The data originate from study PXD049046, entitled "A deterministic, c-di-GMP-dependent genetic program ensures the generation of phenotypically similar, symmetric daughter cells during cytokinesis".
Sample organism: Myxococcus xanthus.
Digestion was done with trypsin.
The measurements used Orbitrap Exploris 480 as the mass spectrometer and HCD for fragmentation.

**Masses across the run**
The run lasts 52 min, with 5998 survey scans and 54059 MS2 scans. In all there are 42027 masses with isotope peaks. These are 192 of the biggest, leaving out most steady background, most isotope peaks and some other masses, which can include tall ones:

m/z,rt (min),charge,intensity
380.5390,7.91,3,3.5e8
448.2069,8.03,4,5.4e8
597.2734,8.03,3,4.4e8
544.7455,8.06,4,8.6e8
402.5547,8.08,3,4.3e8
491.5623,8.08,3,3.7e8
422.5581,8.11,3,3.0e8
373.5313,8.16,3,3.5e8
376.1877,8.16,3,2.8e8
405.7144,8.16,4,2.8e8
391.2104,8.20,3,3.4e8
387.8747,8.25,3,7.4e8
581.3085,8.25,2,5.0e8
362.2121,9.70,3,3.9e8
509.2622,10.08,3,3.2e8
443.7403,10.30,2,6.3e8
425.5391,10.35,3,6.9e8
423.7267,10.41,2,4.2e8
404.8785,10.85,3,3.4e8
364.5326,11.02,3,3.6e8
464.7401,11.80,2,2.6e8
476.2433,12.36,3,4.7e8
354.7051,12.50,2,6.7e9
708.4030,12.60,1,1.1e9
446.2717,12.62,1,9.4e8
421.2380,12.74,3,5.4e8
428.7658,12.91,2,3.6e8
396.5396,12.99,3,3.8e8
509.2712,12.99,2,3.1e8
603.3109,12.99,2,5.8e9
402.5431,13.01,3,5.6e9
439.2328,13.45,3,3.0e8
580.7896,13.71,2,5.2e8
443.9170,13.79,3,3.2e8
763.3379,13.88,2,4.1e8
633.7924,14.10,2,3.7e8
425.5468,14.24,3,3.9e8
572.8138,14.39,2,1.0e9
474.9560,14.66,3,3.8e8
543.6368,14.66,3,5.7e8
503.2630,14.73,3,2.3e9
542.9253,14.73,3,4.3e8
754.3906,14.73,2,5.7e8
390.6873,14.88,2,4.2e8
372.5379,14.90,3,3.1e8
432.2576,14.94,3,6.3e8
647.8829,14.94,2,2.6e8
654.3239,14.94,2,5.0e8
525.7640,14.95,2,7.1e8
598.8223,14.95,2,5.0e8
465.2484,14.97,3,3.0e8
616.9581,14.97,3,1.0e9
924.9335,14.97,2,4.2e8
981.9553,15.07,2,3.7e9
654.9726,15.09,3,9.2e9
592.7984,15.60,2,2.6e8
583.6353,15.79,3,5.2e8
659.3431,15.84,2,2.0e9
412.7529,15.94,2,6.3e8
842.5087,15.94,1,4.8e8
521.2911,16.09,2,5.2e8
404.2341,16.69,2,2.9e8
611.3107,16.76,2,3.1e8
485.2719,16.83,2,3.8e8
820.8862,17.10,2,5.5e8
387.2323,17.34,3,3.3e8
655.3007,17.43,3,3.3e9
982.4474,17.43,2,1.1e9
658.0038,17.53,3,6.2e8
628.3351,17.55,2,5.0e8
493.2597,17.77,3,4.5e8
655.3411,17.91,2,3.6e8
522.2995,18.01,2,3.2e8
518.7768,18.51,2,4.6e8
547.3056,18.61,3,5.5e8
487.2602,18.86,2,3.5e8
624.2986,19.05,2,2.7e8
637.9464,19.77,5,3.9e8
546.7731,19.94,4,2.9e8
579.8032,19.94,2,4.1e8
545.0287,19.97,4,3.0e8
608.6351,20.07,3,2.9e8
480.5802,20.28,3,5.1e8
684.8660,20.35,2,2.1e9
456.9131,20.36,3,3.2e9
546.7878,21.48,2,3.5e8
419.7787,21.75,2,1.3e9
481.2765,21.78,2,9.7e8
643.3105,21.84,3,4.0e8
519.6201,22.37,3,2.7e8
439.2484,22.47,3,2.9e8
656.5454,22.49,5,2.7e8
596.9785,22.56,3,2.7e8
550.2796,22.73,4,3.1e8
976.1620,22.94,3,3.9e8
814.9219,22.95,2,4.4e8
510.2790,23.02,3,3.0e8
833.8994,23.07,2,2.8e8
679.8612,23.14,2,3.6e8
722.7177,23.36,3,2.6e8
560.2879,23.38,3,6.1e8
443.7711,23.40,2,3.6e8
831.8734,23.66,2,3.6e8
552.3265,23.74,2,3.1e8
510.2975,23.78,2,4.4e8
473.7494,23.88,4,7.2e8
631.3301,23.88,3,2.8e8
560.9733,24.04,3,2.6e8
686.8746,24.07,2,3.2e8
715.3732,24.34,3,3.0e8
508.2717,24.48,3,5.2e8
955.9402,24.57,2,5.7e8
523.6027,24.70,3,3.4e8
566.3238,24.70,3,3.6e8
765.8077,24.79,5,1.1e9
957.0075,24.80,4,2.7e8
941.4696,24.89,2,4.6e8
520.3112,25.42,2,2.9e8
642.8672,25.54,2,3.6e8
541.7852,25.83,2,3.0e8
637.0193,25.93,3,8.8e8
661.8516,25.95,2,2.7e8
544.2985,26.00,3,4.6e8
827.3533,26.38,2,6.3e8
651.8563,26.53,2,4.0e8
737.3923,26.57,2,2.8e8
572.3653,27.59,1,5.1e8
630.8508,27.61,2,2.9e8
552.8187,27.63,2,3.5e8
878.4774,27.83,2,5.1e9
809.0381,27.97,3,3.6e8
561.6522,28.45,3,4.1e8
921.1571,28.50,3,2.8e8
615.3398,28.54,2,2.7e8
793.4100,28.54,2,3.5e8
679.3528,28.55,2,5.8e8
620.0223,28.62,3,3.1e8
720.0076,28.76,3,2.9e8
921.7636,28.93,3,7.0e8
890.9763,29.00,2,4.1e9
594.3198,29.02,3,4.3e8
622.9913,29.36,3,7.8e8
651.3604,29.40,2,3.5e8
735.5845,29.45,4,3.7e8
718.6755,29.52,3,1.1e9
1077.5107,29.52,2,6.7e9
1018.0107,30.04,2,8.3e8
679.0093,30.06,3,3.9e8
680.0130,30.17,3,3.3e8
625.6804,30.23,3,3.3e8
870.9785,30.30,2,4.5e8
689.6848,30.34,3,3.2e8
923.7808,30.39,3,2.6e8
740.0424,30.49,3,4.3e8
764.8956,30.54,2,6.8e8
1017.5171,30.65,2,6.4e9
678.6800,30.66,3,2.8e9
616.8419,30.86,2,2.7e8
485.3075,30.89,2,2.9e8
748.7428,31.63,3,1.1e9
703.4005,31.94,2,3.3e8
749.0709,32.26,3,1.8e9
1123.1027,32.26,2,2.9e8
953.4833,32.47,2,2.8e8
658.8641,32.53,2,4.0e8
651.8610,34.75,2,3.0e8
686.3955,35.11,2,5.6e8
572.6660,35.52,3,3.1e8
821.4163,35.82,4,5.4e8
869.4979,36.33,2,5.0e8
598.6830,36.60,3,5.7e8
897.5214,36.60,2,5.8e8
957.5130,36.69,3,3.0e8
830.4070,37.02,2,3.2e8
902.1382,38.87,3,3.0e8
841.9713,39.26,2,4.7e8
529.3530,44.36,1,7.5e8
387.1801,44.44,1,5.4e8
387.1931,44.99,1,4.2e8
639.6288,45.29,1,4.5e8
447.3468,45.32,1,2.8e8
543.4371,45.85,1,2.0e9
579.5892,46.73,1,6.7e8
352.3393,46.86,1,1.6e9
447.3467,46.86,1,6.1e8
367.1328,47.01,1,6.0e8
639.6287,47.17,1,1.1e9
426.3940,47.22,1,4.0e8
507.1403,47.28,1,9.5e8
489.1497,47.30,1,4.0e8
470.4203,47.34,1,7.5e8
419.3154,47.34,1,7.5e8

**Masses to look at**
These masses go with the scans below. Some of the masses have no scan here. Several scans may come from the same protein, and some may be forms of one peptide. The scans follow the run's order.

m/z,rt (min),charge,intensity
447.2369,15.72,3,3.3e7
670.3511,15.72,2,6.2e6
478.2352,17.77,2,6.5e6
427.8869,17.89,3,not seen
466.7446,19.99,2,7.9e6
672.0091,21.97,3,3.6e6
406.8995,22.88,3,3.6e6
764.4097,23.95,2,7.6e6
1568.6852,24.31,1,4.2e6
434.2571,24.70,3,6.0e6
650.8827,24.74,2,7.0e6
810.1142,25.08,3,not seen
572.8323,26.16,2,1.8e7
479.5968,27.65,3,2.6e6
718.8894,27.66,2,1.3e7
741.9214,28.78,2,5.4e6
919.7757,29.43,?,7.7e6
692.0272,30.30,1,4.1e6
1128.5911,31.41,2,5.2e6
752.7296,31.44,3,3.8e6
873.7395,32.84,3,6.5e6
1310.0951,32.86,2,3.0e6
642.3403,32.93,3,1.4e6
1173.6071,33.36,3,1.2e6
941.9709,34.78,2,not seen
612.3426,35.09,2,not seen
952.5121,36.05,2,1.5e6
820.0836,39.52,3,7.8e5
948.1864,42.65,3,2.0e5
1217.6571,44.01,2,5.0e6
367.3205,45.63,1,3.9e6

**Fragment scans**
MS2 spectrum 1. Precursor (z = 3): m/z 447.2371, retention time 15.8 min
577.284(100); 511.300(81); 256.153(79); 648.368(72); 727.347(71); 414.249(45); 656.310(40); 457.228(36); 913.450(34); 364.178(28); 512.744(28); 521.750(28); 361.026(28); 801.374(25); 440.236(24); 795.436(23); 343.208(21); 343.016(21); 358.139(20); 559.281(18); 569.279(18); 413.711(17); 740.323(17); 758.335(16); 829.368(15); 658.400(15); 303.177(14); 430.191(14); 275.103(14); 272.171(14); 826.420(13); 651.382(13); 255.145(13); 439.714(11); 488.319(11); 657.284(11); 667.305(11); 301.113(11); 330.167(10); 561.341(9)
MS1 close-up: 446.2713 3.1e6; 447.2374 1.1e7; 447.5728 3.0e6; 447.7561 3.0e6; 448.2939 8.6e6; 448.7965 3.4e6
Assignment: ALLESVASEHGAR
Confidence: firm
Alternatives: none
Source protein: ATP synthase gamma chain (atpG, Q1CX34)
Peak assignments: {"y3": 303.177, "internal-LES": 330.167, "y7^2": 364.178, "y8^2": 413.711, "y4": 440.236, "y9^2": 457.228, "y10-H2O^2": 512.744, "y10^2": 521.750, "y5": 569.279, "y6": 656.310, "y7": 727.347, "y8": 826.420, "y9": 913.450}

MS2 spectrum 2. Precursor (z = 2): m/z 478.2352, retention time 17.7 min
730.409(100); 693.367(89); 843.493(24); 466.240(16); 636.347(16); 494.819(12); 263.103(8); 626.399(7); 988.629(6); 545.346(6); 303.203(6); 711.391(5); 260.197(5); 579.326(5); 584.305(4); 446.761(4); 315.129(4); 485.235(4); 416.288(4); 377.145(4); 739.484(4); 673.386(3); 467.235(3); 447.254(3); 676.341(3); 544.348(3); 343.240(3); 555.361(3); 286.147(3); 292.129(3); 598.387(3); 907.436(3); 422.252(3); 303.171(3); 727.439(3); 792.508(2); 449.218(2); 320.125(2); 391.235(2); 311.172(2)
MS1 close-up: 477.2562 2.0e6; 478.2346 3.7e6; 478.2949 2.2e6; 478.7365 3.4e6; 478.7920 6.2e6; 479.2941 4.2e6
Assignment: DFGGLYQR
Confidence: firm
Alternatives: none
Source protein: ATP synthase gamma chain (atpG, Q1CX34)
Peak assignments: {"b2": 263.103, "y2-NH3": 286.147, "a3": 292.129, "b3": 320.125, "b4": 377.145, "y3-NH3": 449.218, "y3": 466.240, "y4": 579.326, "y5": 636.347, "y6-NH3": 676.341, "y6": 693.367}
Probably mixed in: IIGEQLGVK/2 at m/z 478.79, with y3 303.203, y4 416.288, y5 544.348, y6 673.386, y7 730.409, y8 843.493

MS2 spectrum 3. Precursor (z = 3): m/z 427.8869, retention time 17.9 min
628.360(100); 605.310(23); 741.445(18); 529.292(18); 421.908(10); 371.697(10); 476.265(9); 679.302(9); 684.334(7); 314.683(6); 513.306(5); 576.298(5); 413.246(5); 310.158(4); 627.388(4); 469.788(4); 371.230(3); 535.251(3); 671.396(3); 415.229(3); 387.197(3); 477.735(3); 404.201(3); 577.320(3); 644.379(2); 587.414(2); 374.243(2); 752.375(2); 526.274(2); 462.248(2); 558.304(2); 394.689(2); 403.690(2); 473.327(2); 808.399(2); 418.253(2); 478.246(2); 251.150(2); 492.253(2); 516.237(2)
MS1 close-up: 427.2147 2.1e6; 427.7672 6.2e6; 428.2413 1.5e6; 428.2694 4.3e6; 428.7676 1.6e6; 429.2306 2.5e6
Assignment: LVDFKYEPDR
Confidence: good
Alternatives: none
Source protein: ATP synthase gamma chain (atpG, Q1CX34)
Peak assignments: {"y3": 387.197, "y6^2": 404.201, "y7^2": 477.735, "y4": 516.237, "y8^2": 535.251, "y5": 679.302}

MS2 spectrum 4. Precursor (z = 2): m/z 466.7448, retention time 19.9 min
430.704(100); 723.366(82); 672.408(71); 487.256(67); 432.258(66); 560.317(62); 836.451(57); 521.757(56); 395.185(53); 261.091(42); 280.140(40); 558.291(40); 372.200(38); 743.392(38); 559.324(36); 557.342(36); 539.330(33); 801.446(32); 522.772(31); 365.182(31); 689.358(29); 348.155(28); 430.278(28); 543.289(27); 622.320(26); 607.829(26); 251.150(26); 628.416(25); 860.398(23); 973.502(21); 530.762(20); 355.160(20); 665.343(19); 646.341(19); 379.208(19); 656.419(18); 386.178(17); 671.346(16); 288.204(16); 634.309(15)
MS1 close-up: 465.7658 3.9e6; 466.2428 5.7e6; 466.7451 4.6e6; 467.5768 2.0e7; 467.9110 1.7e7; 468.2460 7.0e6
Assignment: MELEAALR
Confidence: firm
Alternatives: none
Source protein: Phosphotransferase (HNV28_11490, A0A7Y4MQX5)
Peak assignments: {"b2": 261.091, "y2": 288.204, "y4": 430.278, "y5": 559.324, "y6": 672.408, "y7": 801.446}
Probably mixed in: HLGHQSEALSIEQGSLR/4 at m/z 466.24, with b2 251.150, y4 432.258, y5 560.317, y6 689.358, b8 860.398

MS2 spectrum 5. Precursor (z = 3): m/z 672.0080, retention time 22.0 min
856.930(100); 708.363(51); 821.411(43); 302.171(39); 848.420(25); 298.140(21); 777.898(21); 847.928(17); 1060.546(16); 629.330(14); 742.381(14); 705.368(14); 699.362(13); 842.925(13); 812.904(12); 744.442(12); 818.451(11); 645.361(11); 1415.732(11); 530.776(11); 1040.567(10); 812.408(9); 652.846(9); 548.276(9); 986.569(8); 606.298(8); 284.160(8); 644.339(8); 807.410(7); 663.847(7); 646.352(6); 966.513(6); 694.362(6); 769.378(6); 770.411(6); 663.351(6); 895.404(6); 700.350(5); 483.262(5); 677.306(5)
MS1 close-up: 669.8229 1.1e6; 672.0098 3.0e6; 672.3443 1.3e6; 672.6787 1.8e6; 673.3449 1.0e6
Assignment: ASPGHGVVLFANHQPEAPVS
Confidence: good
Alternatives: none
Source protein: Uncharacterized protein (MXAN_0377, Q1DFC2)
Peak assignments: {"y3-H2O": 284.160, "internal-PEA": 298.140, "y3": 302.171, "b10^2": 483.262, "b7": 606.298, "b13^2": 644.339, "b14-H2O^2": 699.362, "b8": 705.368, "b14^2": 708.363, "b16-H2O^2": 812.408, "b16-NH3^2": 812.904, "b9": 818.451, "b16^2": 821.411, "y16-NH3^2": 842.925, "b17-H2O^2": 847.928, "b17-NH3^2": 848.420, "b17^2": 856.930}

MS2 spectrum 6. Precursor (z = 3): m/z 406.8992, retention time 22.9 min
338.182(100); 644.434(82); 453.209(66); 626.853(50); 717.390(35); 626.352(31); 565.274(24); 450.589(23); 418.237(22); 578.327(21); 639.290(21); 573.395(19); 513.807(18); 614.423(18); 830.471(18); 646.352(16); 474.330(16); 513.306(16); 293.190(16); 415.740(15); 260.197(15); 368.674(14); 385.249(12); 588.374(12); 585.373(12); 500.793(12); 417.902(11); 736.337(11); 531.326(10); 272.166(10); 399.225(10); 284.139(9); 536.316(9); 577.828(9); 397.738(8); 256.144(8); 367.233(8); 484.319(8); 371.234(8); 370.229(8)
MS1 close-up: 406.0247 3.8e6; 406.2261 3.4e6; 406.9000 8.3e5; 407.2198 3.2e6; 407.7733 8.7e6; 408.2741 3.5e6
Assignment: FAGLLADDRLK
Confidence: tentative
Alternatives: FAGILADDRLK, tentative
These differ only by I and L, which have the same mass.
Source protein: Response regulator (BHS09_27555, A0AAE6KUH5)
Peak assignments (best match): {"y2": 260.197, "y7^2": 415.740, "y9^2": 500.793, "y4": 531.326, "y10^2": 536.316, "y5": 646.352, "y6": 717.390, "y7": 830.471}

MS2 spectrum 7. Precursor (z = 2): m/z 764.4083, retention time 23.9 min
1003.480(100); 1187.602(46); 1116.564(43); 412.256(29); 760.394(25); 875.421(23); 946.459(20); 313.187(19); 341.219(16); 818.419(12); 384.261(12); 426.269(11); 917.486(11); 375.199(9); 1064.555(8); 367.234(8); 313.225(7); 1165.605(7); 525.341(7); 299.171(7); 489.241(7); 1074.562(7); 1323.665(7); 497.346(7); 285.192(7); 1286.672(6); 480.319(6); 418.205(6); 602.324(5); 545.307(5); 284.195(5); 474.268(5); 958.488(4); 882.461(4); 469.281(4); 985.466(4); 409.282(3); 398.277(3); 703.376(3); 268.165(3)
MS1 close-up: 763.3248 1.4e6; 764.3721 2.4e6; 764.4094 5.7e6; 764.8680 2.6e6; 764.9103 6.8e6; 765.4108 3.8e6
Assignment: GALVALGADGTLAGDAR
Confidence: firm
Alternatives: none
Source protein: Uncharacterized protein (MXAN_0377, Q1DFC2)
Peak assignments: {"internal-ALV": 284.195, "internal-ALGA": 313.187, "a4": 313.225, "b4": 341.219, "a5": 384.261, "b5": 412.256, "y4": 418.205, "y5": 489.241, "a6": 497.346, "b6": 525.341, "y6": 602.324, "y7": 703.376, "y8": 760.394, "y9": 875.421, "y10": 946.459, "y11-H2O": 985.466, "y11": 1003.480, "y12": 1116.564, "y13": 1187.602, "y14": 1286.672}
Probably mixed in: GM(ox)GTTFVC(cam)LAVGGNK/2 at m/z 764.37, with y4 375.199, y5 474.268, y6 545.307, y8 818.419, y9 917.486, y10 1064.555, y11 1165.605, y13 1323.665

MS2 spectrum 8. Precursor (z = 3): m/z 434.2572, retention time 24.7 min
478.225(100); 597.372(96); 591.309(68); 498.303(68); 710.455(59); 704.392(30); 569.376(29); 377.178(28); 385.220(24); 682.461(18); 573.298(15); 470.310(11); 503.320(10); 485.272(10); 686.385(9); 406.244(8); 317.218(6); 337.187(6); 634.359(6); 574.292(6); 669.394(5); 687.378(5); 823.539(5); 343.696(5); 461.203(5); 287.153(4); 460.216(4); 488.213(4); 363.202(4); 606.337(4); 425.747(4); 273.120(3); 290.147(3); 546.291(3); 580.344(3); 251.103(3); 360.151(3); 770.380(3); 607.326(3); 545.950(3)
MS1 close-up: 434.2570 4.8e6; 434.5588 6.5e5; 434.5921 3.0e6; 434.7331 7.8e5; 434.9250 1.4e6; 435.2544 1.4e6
Assignment: RVELVLLTSDR
Confidence: firm
Alternatives: none
Source protein: ATP synthase gamma chain (atpG, Q1CX34)
Peak assignments: {"y2-NH3": 273.120, "y5-H2O^2": 287.153, "y2": 290.147, "y6-H2O^2": 343.696, "y3-NH3": 360.151, "y3": 377.178, "b3": 385.220, "y4-H2O": 460.216, "y4-NH3": 461.203, "a4": 470.310, "y4": 478.225, "b4": 498.303, "a5": 569.376, "y5-H2O": 573.298, "b5-NH3": 580.344, "y5": 591.309, "b5": 597.372, "a6": 682.461, "y6-H2O": 686.385, "y6": 704.392, "b6": 710.455, "b7": 823.539}

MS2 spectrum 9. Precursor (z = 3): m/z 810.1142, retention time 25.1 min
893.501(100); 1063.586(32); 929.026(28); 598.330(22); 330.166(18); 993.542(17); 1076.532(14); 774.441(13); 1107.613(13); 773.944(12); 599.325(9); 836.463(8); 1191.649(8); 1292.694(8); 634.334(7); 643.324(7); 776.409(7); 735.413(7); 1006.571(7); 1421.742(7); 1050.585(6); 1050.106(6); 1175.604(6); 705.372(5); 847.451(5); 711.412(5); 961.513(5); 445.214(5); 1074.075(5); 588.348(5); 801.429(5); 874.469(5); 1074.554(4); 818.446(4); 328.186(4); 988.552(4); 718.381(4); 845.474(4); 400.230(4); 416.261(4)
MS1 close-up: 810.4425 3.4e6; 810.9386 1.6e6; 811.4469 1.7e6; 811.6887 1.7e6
Assignment: TLDLEAPAAPGRPSHVTASIGLVR
Confidence: good
Alternatives: none
Source protein: Uncharacterized protein (MXAN_0377, Q1DFC2)
Peak assignments: {"b3": 330.166, "y8-NH3^2": 400.230, "b6": 643.324, "y15^2": 773.944, "y15^2 iso1": 774.441, "y17-NH3^2": 836.463, "y18^2": 893.501, "y19^2": 929.026, "b10-H2O": 961.513, "y20^2": 993.542, "y21^2": 1050.106, "y22^2": 1107.613, "b12-NH3": 1175.604}
Probably mixed in: LMEAVDSYIPTPQR/2 at m/z 810.41, with b4 445.214, y5 598.330, y6 711.412, y9 1076.532

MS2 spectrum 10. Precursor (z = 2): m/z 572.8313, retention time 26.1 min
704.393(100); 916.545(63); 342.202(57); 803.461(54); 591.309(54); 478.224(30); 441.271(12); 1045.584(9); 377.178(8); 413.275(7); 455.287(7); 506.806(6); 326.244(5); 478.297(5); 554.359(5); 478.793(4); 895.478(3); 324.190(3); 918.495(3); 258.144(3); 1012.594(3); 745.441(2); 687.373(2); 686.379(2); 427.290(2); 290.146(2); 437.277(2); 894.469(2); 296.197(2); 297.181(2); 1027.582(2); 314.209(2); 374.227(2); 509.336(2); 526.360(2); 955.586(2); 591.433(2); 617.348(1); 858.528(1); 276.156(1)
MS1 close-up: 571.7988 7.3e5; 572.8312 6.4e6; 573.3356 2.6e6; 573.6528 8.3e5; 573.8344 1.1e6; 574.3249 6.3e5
Relative to scan 8, this peptide measures about 156.10 Da lighter. The peaks in common include scan 8's y2, y3, y4, y5 and y6. Shifted by that mass: that scan's b4 to 342.202 (b3 here), b5 to 441.271 (b4 here), b6 to 554.359 (b5 here).
Assignment: VELVLLTSDR
Confidence: firm
Alternatives: none
Source protein: ATP synthase gamma chain (atpG, Q1CX34)
Peak assignments: {"y2": 290.146, "a3": 314.209, "b3-H2O": 324.190, "internal-LVL": 326.244, "b3": 342.202, "y3": 377.178, "a4": 413.275, "internal-VLLT": 427.290, "b4": 441.271, "internal-ELVL": 455.287, "y4": 478.224, "a5": 526.360, "b5": 554.359, "y5": 591.309, "y6-H2O": 686.379, "y6-NH3": 687.373, "y6": 704.393, "y7": 803.461, "y8": 916.545, "y9-H2O": 1027.582, "y9": 1045.584}

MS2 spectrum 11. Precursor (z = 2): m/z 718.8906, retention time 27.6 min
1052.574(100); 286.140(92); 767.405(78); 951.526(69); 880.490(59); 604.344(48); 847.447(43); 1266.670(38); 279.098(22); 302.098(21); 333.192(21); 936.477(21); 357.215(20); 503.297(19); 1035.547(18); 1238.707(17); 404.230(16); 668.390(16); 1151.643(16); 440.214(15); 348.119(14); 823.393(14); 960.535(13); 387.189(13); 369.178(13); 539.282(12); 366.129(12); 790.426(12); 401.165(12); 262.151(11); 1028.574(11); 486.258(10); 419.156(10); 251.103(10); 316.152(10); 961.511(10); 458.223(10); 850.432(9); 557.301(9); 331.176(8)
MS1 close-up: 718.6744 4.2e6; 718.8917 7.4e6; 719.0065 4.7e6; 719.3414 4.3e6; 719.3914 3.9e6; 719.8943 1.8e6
Assignment: AVDVTALYTQISR
Confidence: fair
Alternatives: AVDVTALYTQLSR, speculative
These differ only by I and L, which have the same mass.
Source protein: Uncharacterized protein (MXAN_0377, Q1DFC2)
Peak assignments (best match): {"y2": 262.151, "b3": 286.140, "internal-DVT": 316.152, "internal-DVTA": 387.189, "b5": 486.258, "y4": 503.297, "b6-H2O": 539.282, "y5": 604.344, "y6": 767.405, "y7": 880.490, "y8": 951.526, "y9-NH3": 1035.547, "y9": 1052.574, "y10": 1151.643, "y11": 1266.670}
Probably mixed in: YDSAPATDGSGTALGWTVAWK/3 at m/z 718.67, with b2 279.098, y2 333.192, b3 366.129, y3 404.230, y6 790.426, y7 847.447, y8 960.535

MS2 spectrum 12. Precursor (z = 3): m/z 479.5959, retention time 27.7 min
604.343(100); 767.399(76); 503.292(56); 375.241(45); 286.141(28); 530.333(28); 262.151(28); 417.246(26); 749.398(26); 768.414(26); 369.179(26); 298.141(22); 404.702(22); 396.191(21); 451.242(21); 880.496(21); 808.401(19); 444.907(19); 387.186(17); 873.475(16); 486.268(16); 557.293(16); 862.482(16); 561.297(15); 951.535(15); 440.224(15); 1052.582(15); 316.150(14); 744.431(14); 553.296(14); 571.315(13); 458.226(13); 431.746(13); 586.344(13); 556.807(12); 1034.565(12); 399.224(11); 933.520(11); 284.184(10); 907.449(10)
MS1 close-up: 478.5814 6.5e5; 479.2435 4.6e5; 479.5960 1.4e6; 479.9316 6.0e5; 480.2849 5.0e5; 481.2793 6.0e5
Assignment: AVDVTALYTQISR
Confidence: fair
Alternatives: AVDVTALYTQLSR, speculative
These differ only by I and L, which have the same mass.
Source protein: Uncharacterized protein (MXAN_0377, Q1DFC2)
Peak assignments (best match): {"y2": 262.151, "b3": 286.141, "internal-DVT-H2O": 298.141, "internal-DVT": 316.150, "y3": 375.241, "internal-DVTA": 387.186, "y7-H2O^2": 431.746, "y4-NH3": 486.268, "y4": 503.292, "b6": 557.293, "y5": 604.343, "y6-H2O": 749.398, "y6": 767.399, "y7-H2O": 862.482, "y7": 880.496, "y8-H2O": 933.520, "y8": 951.535, "y9-H2O": 1034.565, "y9": 1052.582}

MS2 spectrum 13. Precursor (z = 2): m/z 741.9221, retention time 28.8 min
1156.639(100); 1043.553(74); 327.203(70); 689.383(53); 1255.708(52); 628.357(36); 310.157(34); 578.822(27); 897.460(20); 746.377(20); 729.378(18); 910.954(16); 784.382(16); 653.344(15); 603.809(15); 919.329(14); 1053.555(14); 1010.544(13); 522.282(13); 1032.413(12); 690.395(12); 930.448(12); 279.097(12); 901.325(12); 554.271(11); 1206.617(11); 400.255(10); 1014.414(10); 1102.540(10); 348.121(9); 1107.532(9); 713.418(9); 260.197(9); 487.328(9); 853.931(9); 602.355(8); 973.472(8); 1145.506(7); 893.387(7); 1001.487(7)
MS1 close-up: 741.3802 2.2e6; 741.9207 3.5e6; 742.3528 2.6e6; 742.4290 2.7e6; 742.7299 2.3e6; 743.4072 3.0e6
Assignment: NLVIK(bio)SDNLLK
Confidence: good
Alternatives: none
Source protein: Uncharacterized protein (MXAN_4024, Q1D570)
Peak assignments: {"y2": 260.197, "b3": 327.203, "y4": 487.328, "y7^2": 522.282, "y8^2": 578.822, "y5": 602.355, "b9-NH3^2": 603.809, "y9^2": 628.357, "y6": 689.383, "y7": 1043.553, "y8": 1156.639, "b9-NH3": 1206.617, "y9": 1255.708}

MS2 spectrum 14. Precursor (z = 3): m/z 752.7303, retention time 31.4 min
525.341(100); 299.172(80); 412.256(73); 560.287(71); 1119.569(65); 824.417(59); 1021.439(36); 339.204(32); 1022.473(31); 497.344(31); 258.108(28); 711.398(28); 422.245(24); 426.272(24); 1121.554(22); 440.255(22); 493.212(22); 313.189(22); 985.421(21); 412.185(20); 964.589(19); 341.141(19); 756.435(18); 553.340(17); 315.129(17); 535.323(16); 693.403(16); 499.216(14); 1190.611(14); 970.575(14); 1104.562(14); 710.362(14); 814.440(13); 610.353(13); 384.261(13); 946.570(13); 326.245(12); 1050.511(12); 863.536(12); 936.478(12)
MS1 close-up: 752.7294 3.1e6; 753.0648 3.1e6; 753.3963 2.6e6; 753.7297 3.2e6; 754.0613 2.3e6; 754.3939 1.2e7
Assignment: VAQLLPLQTLGTPDQASTAGSTS
Confidence: good
Alternatives: none
Source protein: ATP synthase gamma chain (atpG, Q1CX34)
Peak assignments: {"b3": 299.172, "internal-AQL": 313.189, "internal-DQA": 315.129, "internal-PLQ": 339.204, "a4": 384.261, "internal-PDQA": 412.185, "b4": 412.256, "internal-AQLL": 426.272, "internal-PLQT": 440.255, "a5": 497.344, "internal-PDQAS": 499.216, "b5": 525.341, "internal-PLQTLG": 610.353, "b8": 863.536, "b9-H2O": 946.570, "b9": 964.589, "y11": 1021.439}

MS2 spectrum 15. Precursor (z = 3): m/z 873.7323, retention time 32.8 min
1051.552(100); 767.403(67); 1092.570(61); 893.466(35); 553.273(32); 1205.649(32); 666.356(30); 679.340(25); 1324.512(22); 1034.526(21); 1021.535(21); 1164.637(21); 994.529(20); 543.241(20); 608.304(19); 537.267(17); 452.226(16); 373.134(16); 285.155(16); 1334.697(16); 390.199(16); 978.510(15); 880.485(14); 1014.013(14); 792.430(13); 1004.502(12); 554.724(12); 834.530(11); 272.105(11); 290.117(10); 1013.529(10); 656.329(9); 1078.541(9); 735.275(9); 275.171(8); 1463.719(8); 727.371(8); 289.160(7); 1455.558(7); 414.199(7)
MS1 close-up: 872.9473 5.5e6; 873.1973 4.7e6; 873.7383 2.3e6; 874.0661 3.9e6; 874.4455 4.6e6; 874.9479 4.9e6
Assignment: MSAMENATSNATDMIGNLTLTYNR
Confidence: firm
Alternatives: none
Source protein: ATP synthase gamma chain (atpG, Q1CX34)
Peak assignments: {"b3-H2O": 272.105, "y2": 289.160, "b3": 290.117, "y3": 452.226, "y4": 553.273, "y5": 666.356, "b7": 735.275, "y6": 767.403, "y7": 880.485, "y8": 994.529, "y9-NH3": 1034.526, "y9": 1051.552, "y10": 1164.637, "b13": 1324.512, "b14": 1455.558}
Probably mixed in: AVNEEIAQTLAAFDQK/2 at m/z 874.44, with y2 275.171, b3 285.155, y3 390.199, b4 414.199, y4 537.267, b5 543.241, y5 608.304, y6 679.340, y8 893.466, y9 1021.535, y10 1092.570, y11 1205.649, y12 1334.697

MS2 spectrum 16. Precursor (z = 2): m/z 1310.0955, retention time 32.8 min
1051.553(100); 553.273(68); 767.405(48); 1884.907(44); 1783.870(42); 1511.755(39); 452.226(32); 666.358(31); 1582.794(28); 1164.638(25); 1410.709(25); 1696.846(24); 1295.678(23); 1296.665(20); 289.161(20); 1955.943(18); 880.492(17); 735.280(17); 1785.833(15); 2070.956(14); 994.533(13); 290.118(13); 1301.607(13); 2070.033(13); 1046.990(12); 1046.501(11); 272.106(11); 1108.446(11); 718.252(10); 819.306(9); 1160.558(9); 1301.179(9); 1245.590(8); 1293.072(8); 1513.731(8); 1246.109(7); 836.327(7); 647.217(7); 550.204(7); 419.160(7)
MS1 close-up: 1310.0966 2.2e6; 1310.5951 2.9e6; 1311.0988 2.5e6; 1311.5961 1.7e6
The same neutral mass as scan 15, in a different charge state and at about the same time. The peaks in common include scan 15's y3, y4, y5, y6, y7, y8, y9 and y10.
Assignment: MSAMENATSNATDMIGNLTLTYNR
Confidence: firm
Alternatives: none
Source protein: ATP synthase gamma chain (atpG, Q1CX34)
Peak assignments: {"b3-H2O": 272.106, "y2": 289.161, "b3": 290.118, "internal-SAME": 419.160, "y3": 452.226, "b5": 550.204, "y4": 553.273, "b6-NH3": 647.217, "y5": 666.358, "b7-NH3": 718.252, "b7": 735.280, "y6": 767.405, "b8-NH3": 819.306, "b8": 836.327, "y7": 880.492, "y8": 994.533, "y9": 1051.553, "b11": 1108.446, "y10": 1164.638, "y11": 1295.678, "y12": 1410.709, "y13": 1511.755, "y14": 1582.794, "y15": 1696.846, "y16": 1783.870, "y17": 1884.907, "y18": 1955.943}

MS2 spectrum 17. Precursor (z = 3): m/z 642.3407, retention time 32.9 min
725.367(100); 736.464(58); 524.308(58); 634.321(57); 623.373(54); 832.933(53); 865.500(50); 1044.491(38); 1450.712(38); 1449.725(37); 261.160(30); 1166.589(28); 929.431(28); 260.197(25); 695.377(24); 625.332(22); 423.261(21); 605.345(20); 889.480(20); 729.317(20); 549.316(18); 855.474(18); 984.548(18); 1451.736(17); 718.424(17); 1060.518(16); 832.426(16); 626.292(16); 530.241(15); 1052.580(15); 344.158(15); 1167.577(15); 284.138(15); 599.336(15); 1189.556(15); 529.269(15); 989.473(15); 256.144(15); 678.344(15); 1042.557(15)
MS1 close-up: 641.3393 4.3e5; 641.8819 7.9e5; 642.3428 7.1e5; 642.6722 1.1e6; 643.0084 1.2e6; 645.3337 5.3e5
Assignment: FISKPWDDAELVTYLK
Confidence: firm
Alternatives: none
Source protein: Response regulator (BHS09_27555, A0AAE6KUH5)
Peak assignments: {"internal-PW-CO": 256.144, "y2": 260.197, "b2": 261.160, "internal-PW": 284.138, "y3": 423.261, "y4": 524.308, "y5": 623.373, "y12^2": 725.367, "y6": 736.464, "y14^2": 832.933, "y7": 865.500, "y15^2": 889.480, "b8": 989.473, "b9": 1060.518, "y10": 1166.589, "b10": 1189.556, "y12": 1449.725}

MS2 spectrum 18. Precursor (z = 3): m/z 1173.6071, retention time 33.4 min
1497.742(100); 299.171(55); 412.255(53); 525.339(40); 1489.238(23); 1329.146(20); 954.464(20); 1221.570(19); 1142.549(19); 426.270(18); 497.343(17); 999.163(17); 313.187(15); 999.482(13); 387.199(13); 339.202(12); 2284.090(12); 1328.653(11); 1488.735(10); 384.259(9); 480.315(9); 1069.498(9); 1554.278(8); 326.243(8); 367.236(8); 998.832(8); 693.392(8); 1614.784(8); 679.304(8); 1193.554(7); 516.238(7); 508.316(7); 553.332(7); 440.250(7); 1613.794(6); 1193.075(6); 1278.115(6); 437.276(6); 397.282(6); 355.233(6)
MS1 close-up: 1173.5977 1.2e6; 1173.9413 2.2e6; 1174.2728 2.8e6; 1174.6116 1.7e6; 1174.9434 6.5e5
Relative to scan 14, the neutral mass is about 1262.63 Da heavier. Shared peaks include scan 14's b3, b4 and b5. Moved by the same mass: scan 14's y11 to 2284.090 (y21 here).
Assignment: VAQLLPLQTLGTPDQASTAGSTSLVDFKYEPDR
Confidence: good
Alternatives: none
Source protein: ATP synthase gamma chain (atpG, Q1CX34)
Peak assignments: {"b3": 299.171, "internal-AQL": 313.187, "internal-PLQ": 339.202, "internal-QLL": 355.233, "a4": 384.259, "y3": 387.199, "b4": 412.255, "internal-AQLL": 426.270, "internal-PLQT": 440.250, "a5": 497.343, "b5-NH3": 508.316, "y4": 516.238, "b5": 525.339, "internal-PLQTL": 553.332, "y5": 679.304, "y7": 954.464, "y8": 1069.498, "y21^2": 1142.549, "y22^2": 1193.075, "y23^2": 1221.570, "y24^2": 1278.115, "y25^2": 1328.653, "y25^2 iso1": 1329.146, "y28-H2O^2": 1488.735, "y28-NH3^2": 1489.238, "y28^2": 1497.742, "y29^2": 1554.278, "y14": 1613.794, "y14 iso1": 1614.784, "y21": 2284.090}

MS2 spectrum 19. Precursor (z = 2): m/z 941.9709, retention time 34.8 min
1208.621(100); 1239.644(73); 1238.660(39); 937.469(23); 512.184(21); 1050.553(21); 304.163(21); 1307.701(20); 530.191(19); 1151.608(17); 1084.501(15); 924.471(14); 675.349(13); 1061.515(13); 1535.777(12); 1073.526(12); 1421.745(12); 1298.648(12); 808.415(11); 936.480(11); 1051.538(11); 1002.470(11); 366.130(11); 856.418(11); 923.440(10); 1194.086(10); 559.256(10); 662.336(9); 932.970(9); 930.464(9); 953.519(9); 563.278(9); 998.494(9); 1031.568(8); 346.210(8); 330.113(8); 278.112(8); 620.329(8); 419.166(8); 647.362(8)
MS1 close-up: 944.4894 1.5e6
Assignment: LAYNNVGTIEYLLDER
Confidence: good
Alternatives: none
Source protein: Biotin carboxylase (BHS09_28855, A0AAE6KUX6)
Peak assignments: {"y2": 304.163, "b5-NH3": 559.256, "b6": 675.349, "y6": 808.415, "precursor-H2O^2": 932.970, "y7": 937.469, "y8": 1050.553, "y9": 1151.608, "y10": 1208.621, "y11": 1307.701, "y12": 1421.745, "y13": 1535.777}

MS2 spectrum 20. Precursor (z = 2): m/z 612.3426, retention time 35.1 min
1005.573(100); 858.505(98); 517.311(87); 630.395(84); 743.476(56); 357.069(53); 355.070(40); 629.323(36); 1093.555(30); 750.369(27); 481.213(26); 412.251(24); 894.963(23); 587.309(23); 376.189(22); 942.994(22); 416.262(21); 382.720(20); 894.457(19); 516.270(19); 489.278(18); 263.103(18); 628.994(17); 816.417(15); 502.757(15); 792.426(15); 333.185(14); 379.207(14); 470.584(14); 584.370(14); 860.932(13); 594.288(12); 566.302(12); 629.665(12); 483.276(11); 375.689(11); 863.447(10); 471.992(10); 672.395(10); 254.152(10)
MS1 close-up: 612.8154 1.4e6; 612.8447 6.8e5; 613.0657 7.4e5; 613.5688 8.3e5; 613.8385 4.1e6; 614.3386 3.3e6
Assignment: AFFDLLTIQR
Confidence: firm
Alternatives: none
Source protein: Phosphotransferase (HNV28_11490, A0A7Y4MQX5)
Peak assignments: {"internal-FD": 263.103, "internal-FDL": 376.189, "y3": 416.262, "b4": 481.213, "y4": 517.311, "a5": 566.302, "b5": 594.288, "y5": 630.395, "y6": 743.476, "y7": 858.505, "y8": 1005.573}

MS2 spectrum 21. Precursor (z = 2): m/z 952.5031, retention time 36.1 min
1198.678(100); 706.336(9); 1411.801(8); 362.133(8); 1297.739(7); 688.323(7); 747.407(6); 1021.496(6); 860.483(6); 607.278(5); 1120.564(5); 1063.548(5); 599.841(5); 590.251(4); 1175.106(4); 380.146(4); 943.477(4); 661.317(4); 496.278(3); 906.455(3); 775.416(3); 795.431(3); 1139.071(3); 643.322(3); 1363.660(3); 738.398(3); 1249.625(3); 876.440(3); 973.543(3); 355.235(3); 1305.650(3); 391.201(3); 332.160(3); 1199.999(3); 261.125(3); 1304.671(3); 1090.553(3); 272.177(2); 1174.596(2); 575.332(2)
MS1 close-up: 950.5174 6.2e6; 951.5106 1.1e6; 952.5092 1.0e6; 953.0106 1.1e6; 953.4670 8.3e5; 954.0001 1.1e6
Assignment: ESYLNVPQLLSAAEITR
Confidence: good
Alternatives: none
Source protein: Biotin carboxylase (BHS09_28855, A0AAE6KUX6)
Peak assignments: {"internal-QLL": 355.235, "b3-H2O": 362.133, "b3": 380.146, "b5-NH3": 590.251, "y11^2": 599.841, "b5": 607.278, "b6-H2O": 688.323, "b6": 706.336, "y7": 747.407, "y8": 860.483, "y11": 1198.678, "y12": 1297.739, "y13": 1411.801}

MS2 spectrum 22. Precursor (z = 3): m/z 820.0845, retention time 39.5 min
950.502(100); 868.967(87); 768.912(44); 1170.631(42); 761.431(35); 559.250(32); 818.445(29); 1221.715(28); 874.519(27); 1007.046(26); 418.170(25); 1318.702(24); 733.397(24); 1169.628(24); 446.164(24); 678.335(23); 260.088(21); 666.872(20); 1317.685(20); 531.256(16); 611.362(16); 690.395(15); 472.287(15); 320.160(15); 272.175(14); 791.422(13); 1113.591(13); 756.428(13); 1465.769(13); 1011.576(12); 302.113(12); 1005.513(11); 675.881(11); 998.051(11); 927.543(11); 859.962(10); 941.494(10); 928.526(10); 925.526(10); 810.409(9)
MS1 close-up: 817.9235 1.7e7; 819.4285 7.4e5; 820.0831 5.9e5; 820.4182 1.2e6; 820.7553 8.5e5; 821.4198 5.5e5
Assignment: SGDWLYTVADEPLHLAAFPLSR
Confidence: firm
Alternatives: none
Source protein: Uncharacterized protein (MXAN_0377, Q1DFC2)
Peak assignments: {"b3": 260.088, "internal-DW": 302.113, "a4": 418.170, "b4": 446.164, "y4": 472.287, "a5": 531.256, "b5": 559.250, "y11^2": 611.362, "y12-H2O^2": 666.872, "y12^2": 675.881, "y6": 690.395, "y13^2": 733.397, "y7": 761.431, "y14^2": 768.912, "y15^2": 818.445, "y16-H2O^2": 859.962, "y16^2": 868.967, "y8": 874.519, "y17-H2O^2": 941.494, "y17^2": 950.502, "y18-H2O^2": 998.051, "y18^2": 1007.046, "y9": 1011.576, "y11": 1221.715, "y13": 1465.769}

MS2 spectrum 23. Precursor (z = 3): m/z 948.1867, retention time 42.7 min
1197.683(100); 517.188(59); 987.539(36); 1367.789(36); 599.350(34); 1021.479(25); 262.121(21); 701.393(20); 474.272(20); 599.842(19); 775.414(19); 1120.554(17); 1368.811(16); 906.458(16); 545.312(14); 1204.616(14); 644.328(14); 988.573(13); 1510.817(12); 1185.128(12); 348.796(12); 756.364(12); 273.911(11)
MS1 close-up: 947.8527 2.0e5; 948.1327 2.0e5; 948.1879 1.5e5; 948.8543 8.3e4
Assignment: GGFLVAGVEGSTSNVVGLPLGETVALLER via the M+1 peak
Confidence: good
Alternatives: none
Source protein: dTTP/UTP pyrophosphatase (MXAN_2642, Q1D912)
Peak assignments: {"b3": 262.121, "b5": 474.272, "b6": 545.312, "y11^2": 599.350, "b8": 701.393, "y9": 987.539, "y11": 1197.683, "y13": 1367.789}

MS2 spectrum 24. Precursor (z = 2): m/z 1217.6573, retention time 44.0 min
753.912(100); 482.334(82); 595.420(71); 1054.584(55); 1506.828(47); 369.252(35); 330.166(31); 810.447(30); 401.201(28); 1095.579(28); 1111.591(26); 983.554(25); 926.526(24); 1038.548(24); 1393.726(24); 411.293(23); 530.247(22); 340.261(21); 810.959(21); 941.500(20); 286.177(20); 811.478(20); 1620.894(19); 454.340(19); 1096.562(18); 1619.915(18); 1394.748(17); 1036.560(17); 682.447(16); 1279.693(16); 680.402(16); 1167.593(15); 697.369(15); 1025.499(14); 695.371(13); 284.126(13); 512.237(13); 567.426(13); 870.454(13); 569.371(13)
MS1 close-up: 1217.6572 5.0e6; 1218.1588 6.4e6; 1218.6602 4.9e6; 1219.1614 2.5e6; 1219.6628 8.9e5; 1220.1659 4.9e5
Assignment: LLLAALSEDGAGPANLLEATLDVPA
Confidence: firm
Alternatives: none
Source protein: Uncharacterized protein (MXAN_0377, Q1DFC2)
Peak assignments: {"y3": 286.177, "internal-LSE": 330.166, "b3": 340.261, "internal-LLAA": 369.252, "y4": 401.201, "b4": 411.293, "a5": 454.340, "b5": 482.334, "a6": 567.426, "b6": 595.420, "b7": 682.447, "b8": 811.478, "b9": 926.526, "b10": 983.554, "b11-H2O": 1036.560, "b11": 1054.584, "b12": 1111.591, "b14": 1279.693, "b15": 1393.726, "b16": 1506.828, "b17": 1619.915}

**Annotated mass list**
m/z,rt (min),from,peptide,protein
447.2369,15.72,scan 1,ALLESVASEHGAR,atpG
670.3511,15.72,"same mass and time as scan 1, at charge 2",ALLESVASEHGAR,atpG
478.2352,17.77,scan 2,DFGGLYQR,atpG
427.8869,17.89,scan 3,LVDFKYEPDR,atpG
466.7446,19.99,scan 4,MELEAALR,Phosphotransferase (A0A7Y4MQX5)
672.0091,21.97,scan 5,ASPGHGVVLFANHQPEAPVS,Uncharacterized protein (Q1DFC2)
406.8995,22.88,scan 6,FAGLLADDRLK (I or L uncertain),Response regulator (A0AAE6KUH5)
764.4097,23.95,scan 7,GALVALGADGTLAGDAR,Uncharacterized protein (Q1DFC2)
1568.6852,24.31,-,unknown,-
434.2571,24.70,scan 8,RVELVLLTSDR,atpG
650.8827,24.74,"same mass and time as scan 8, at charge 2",RVELVLLTSDR,atpG
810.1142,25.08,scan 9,TLDLEAPAAPGRPSHVTASIGLVR,Uncharacterized protein (Q1DFC2)
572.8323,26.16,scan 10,VELVLLTSDR,atpG
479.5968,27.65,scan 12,AVDVTALYTQISR (I or L uncertain),Uncharacterized protein (Q1DFC2)
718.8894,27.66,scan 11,AVDVTALYTQISR (I or L uncertain),Uncharacterized protein (Q1DFC2)
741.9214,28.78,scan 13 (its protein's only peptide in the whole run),NLVIK(bio)SDNLLK,Uncharacterized protein (Q1D570) (rests on one peptide)
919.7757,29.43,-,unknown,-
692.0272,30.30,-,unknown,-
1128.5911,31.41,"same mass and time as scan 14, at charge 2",VAQLLPLQTLGTPDQASTAGSTS,atpG
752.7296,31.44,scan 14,VAQLLPLQTLGTPDQASTAGSTS,atpG
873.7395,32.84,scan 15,MSAMENATSNATDMIGNLTLTYNR,atpG
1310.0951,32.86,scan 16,MSAMENATSNATDMIGNLTLTYNR,atpG
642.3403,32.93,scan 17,FISKPWDDAELVTYLK,Response regulator (A0AAE6KUH5)
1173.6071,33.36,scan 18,VAQLLPLQTLGTPDQASTAGSTSLVDFKYEPDR,atpG
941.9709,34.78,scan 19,LAYNNVGTIEYLLDER,Biotin carboxylase (A0AAE6KUX6)
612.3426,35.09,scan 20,AFFDLLTIQR,Phosphotransferase (A0A7Y4MQX5)
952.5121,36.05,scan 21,ESYLNVPQLLSAAEITR,Biotin carboxylase (A0AAE6KUX6)
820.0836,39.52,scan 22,SGDWLYTVADEPLHLAAFPLSR,Uncharacterized protein (Q1DFC2)
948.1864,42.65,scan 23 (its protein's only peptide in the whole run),GGFLVAGVEGSTSNVVGLPLGETVALLER via the M+1 peak,MXAN_2642 (rests on one peptide)
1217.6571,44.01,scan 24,LLLAALSEDGAGPANLLEATLDVPA,Uncharacterized protein (Q1DFC2)
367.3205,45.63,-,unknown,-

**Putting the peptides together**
- Scans 1, 2, 3, 8, 10, 14, 15, 16 and 18: 8 peptides of ATP synthase gamma chain (atpG, Q1CX34). These scans cover residues 77-87, 137-144, 186-218 and 237-273 of its 294 residues.
- Scans 4 and 20: 2 peptides of Phosphotransferase (HNV28_11490, A0A7Y4MQX5). These scans cover residues 1-8 and 280-289 of its 346 residues.
- Scans 5, 7, 9, 11, 12, 22 and 24: 6 peptides of Uncharacterized protein (MXAN_0377, Q1DFC2). These scans cover residues 9-74, 113-142 and 280-304 of its 304 residues.
- Scans 6 and 17: 2 peptides of Response regulator (BHS09_27555, A0AAE6KUH5). These scans cover residues 102-117 and 174-184 of its 231 residues.
- Scans 19 and 21: 2 peptides of Biotin carboxylase (BHS09_28855, A0AAE6KUX6). These scans cover residues 58-74 and 266-281 of its 461 residues.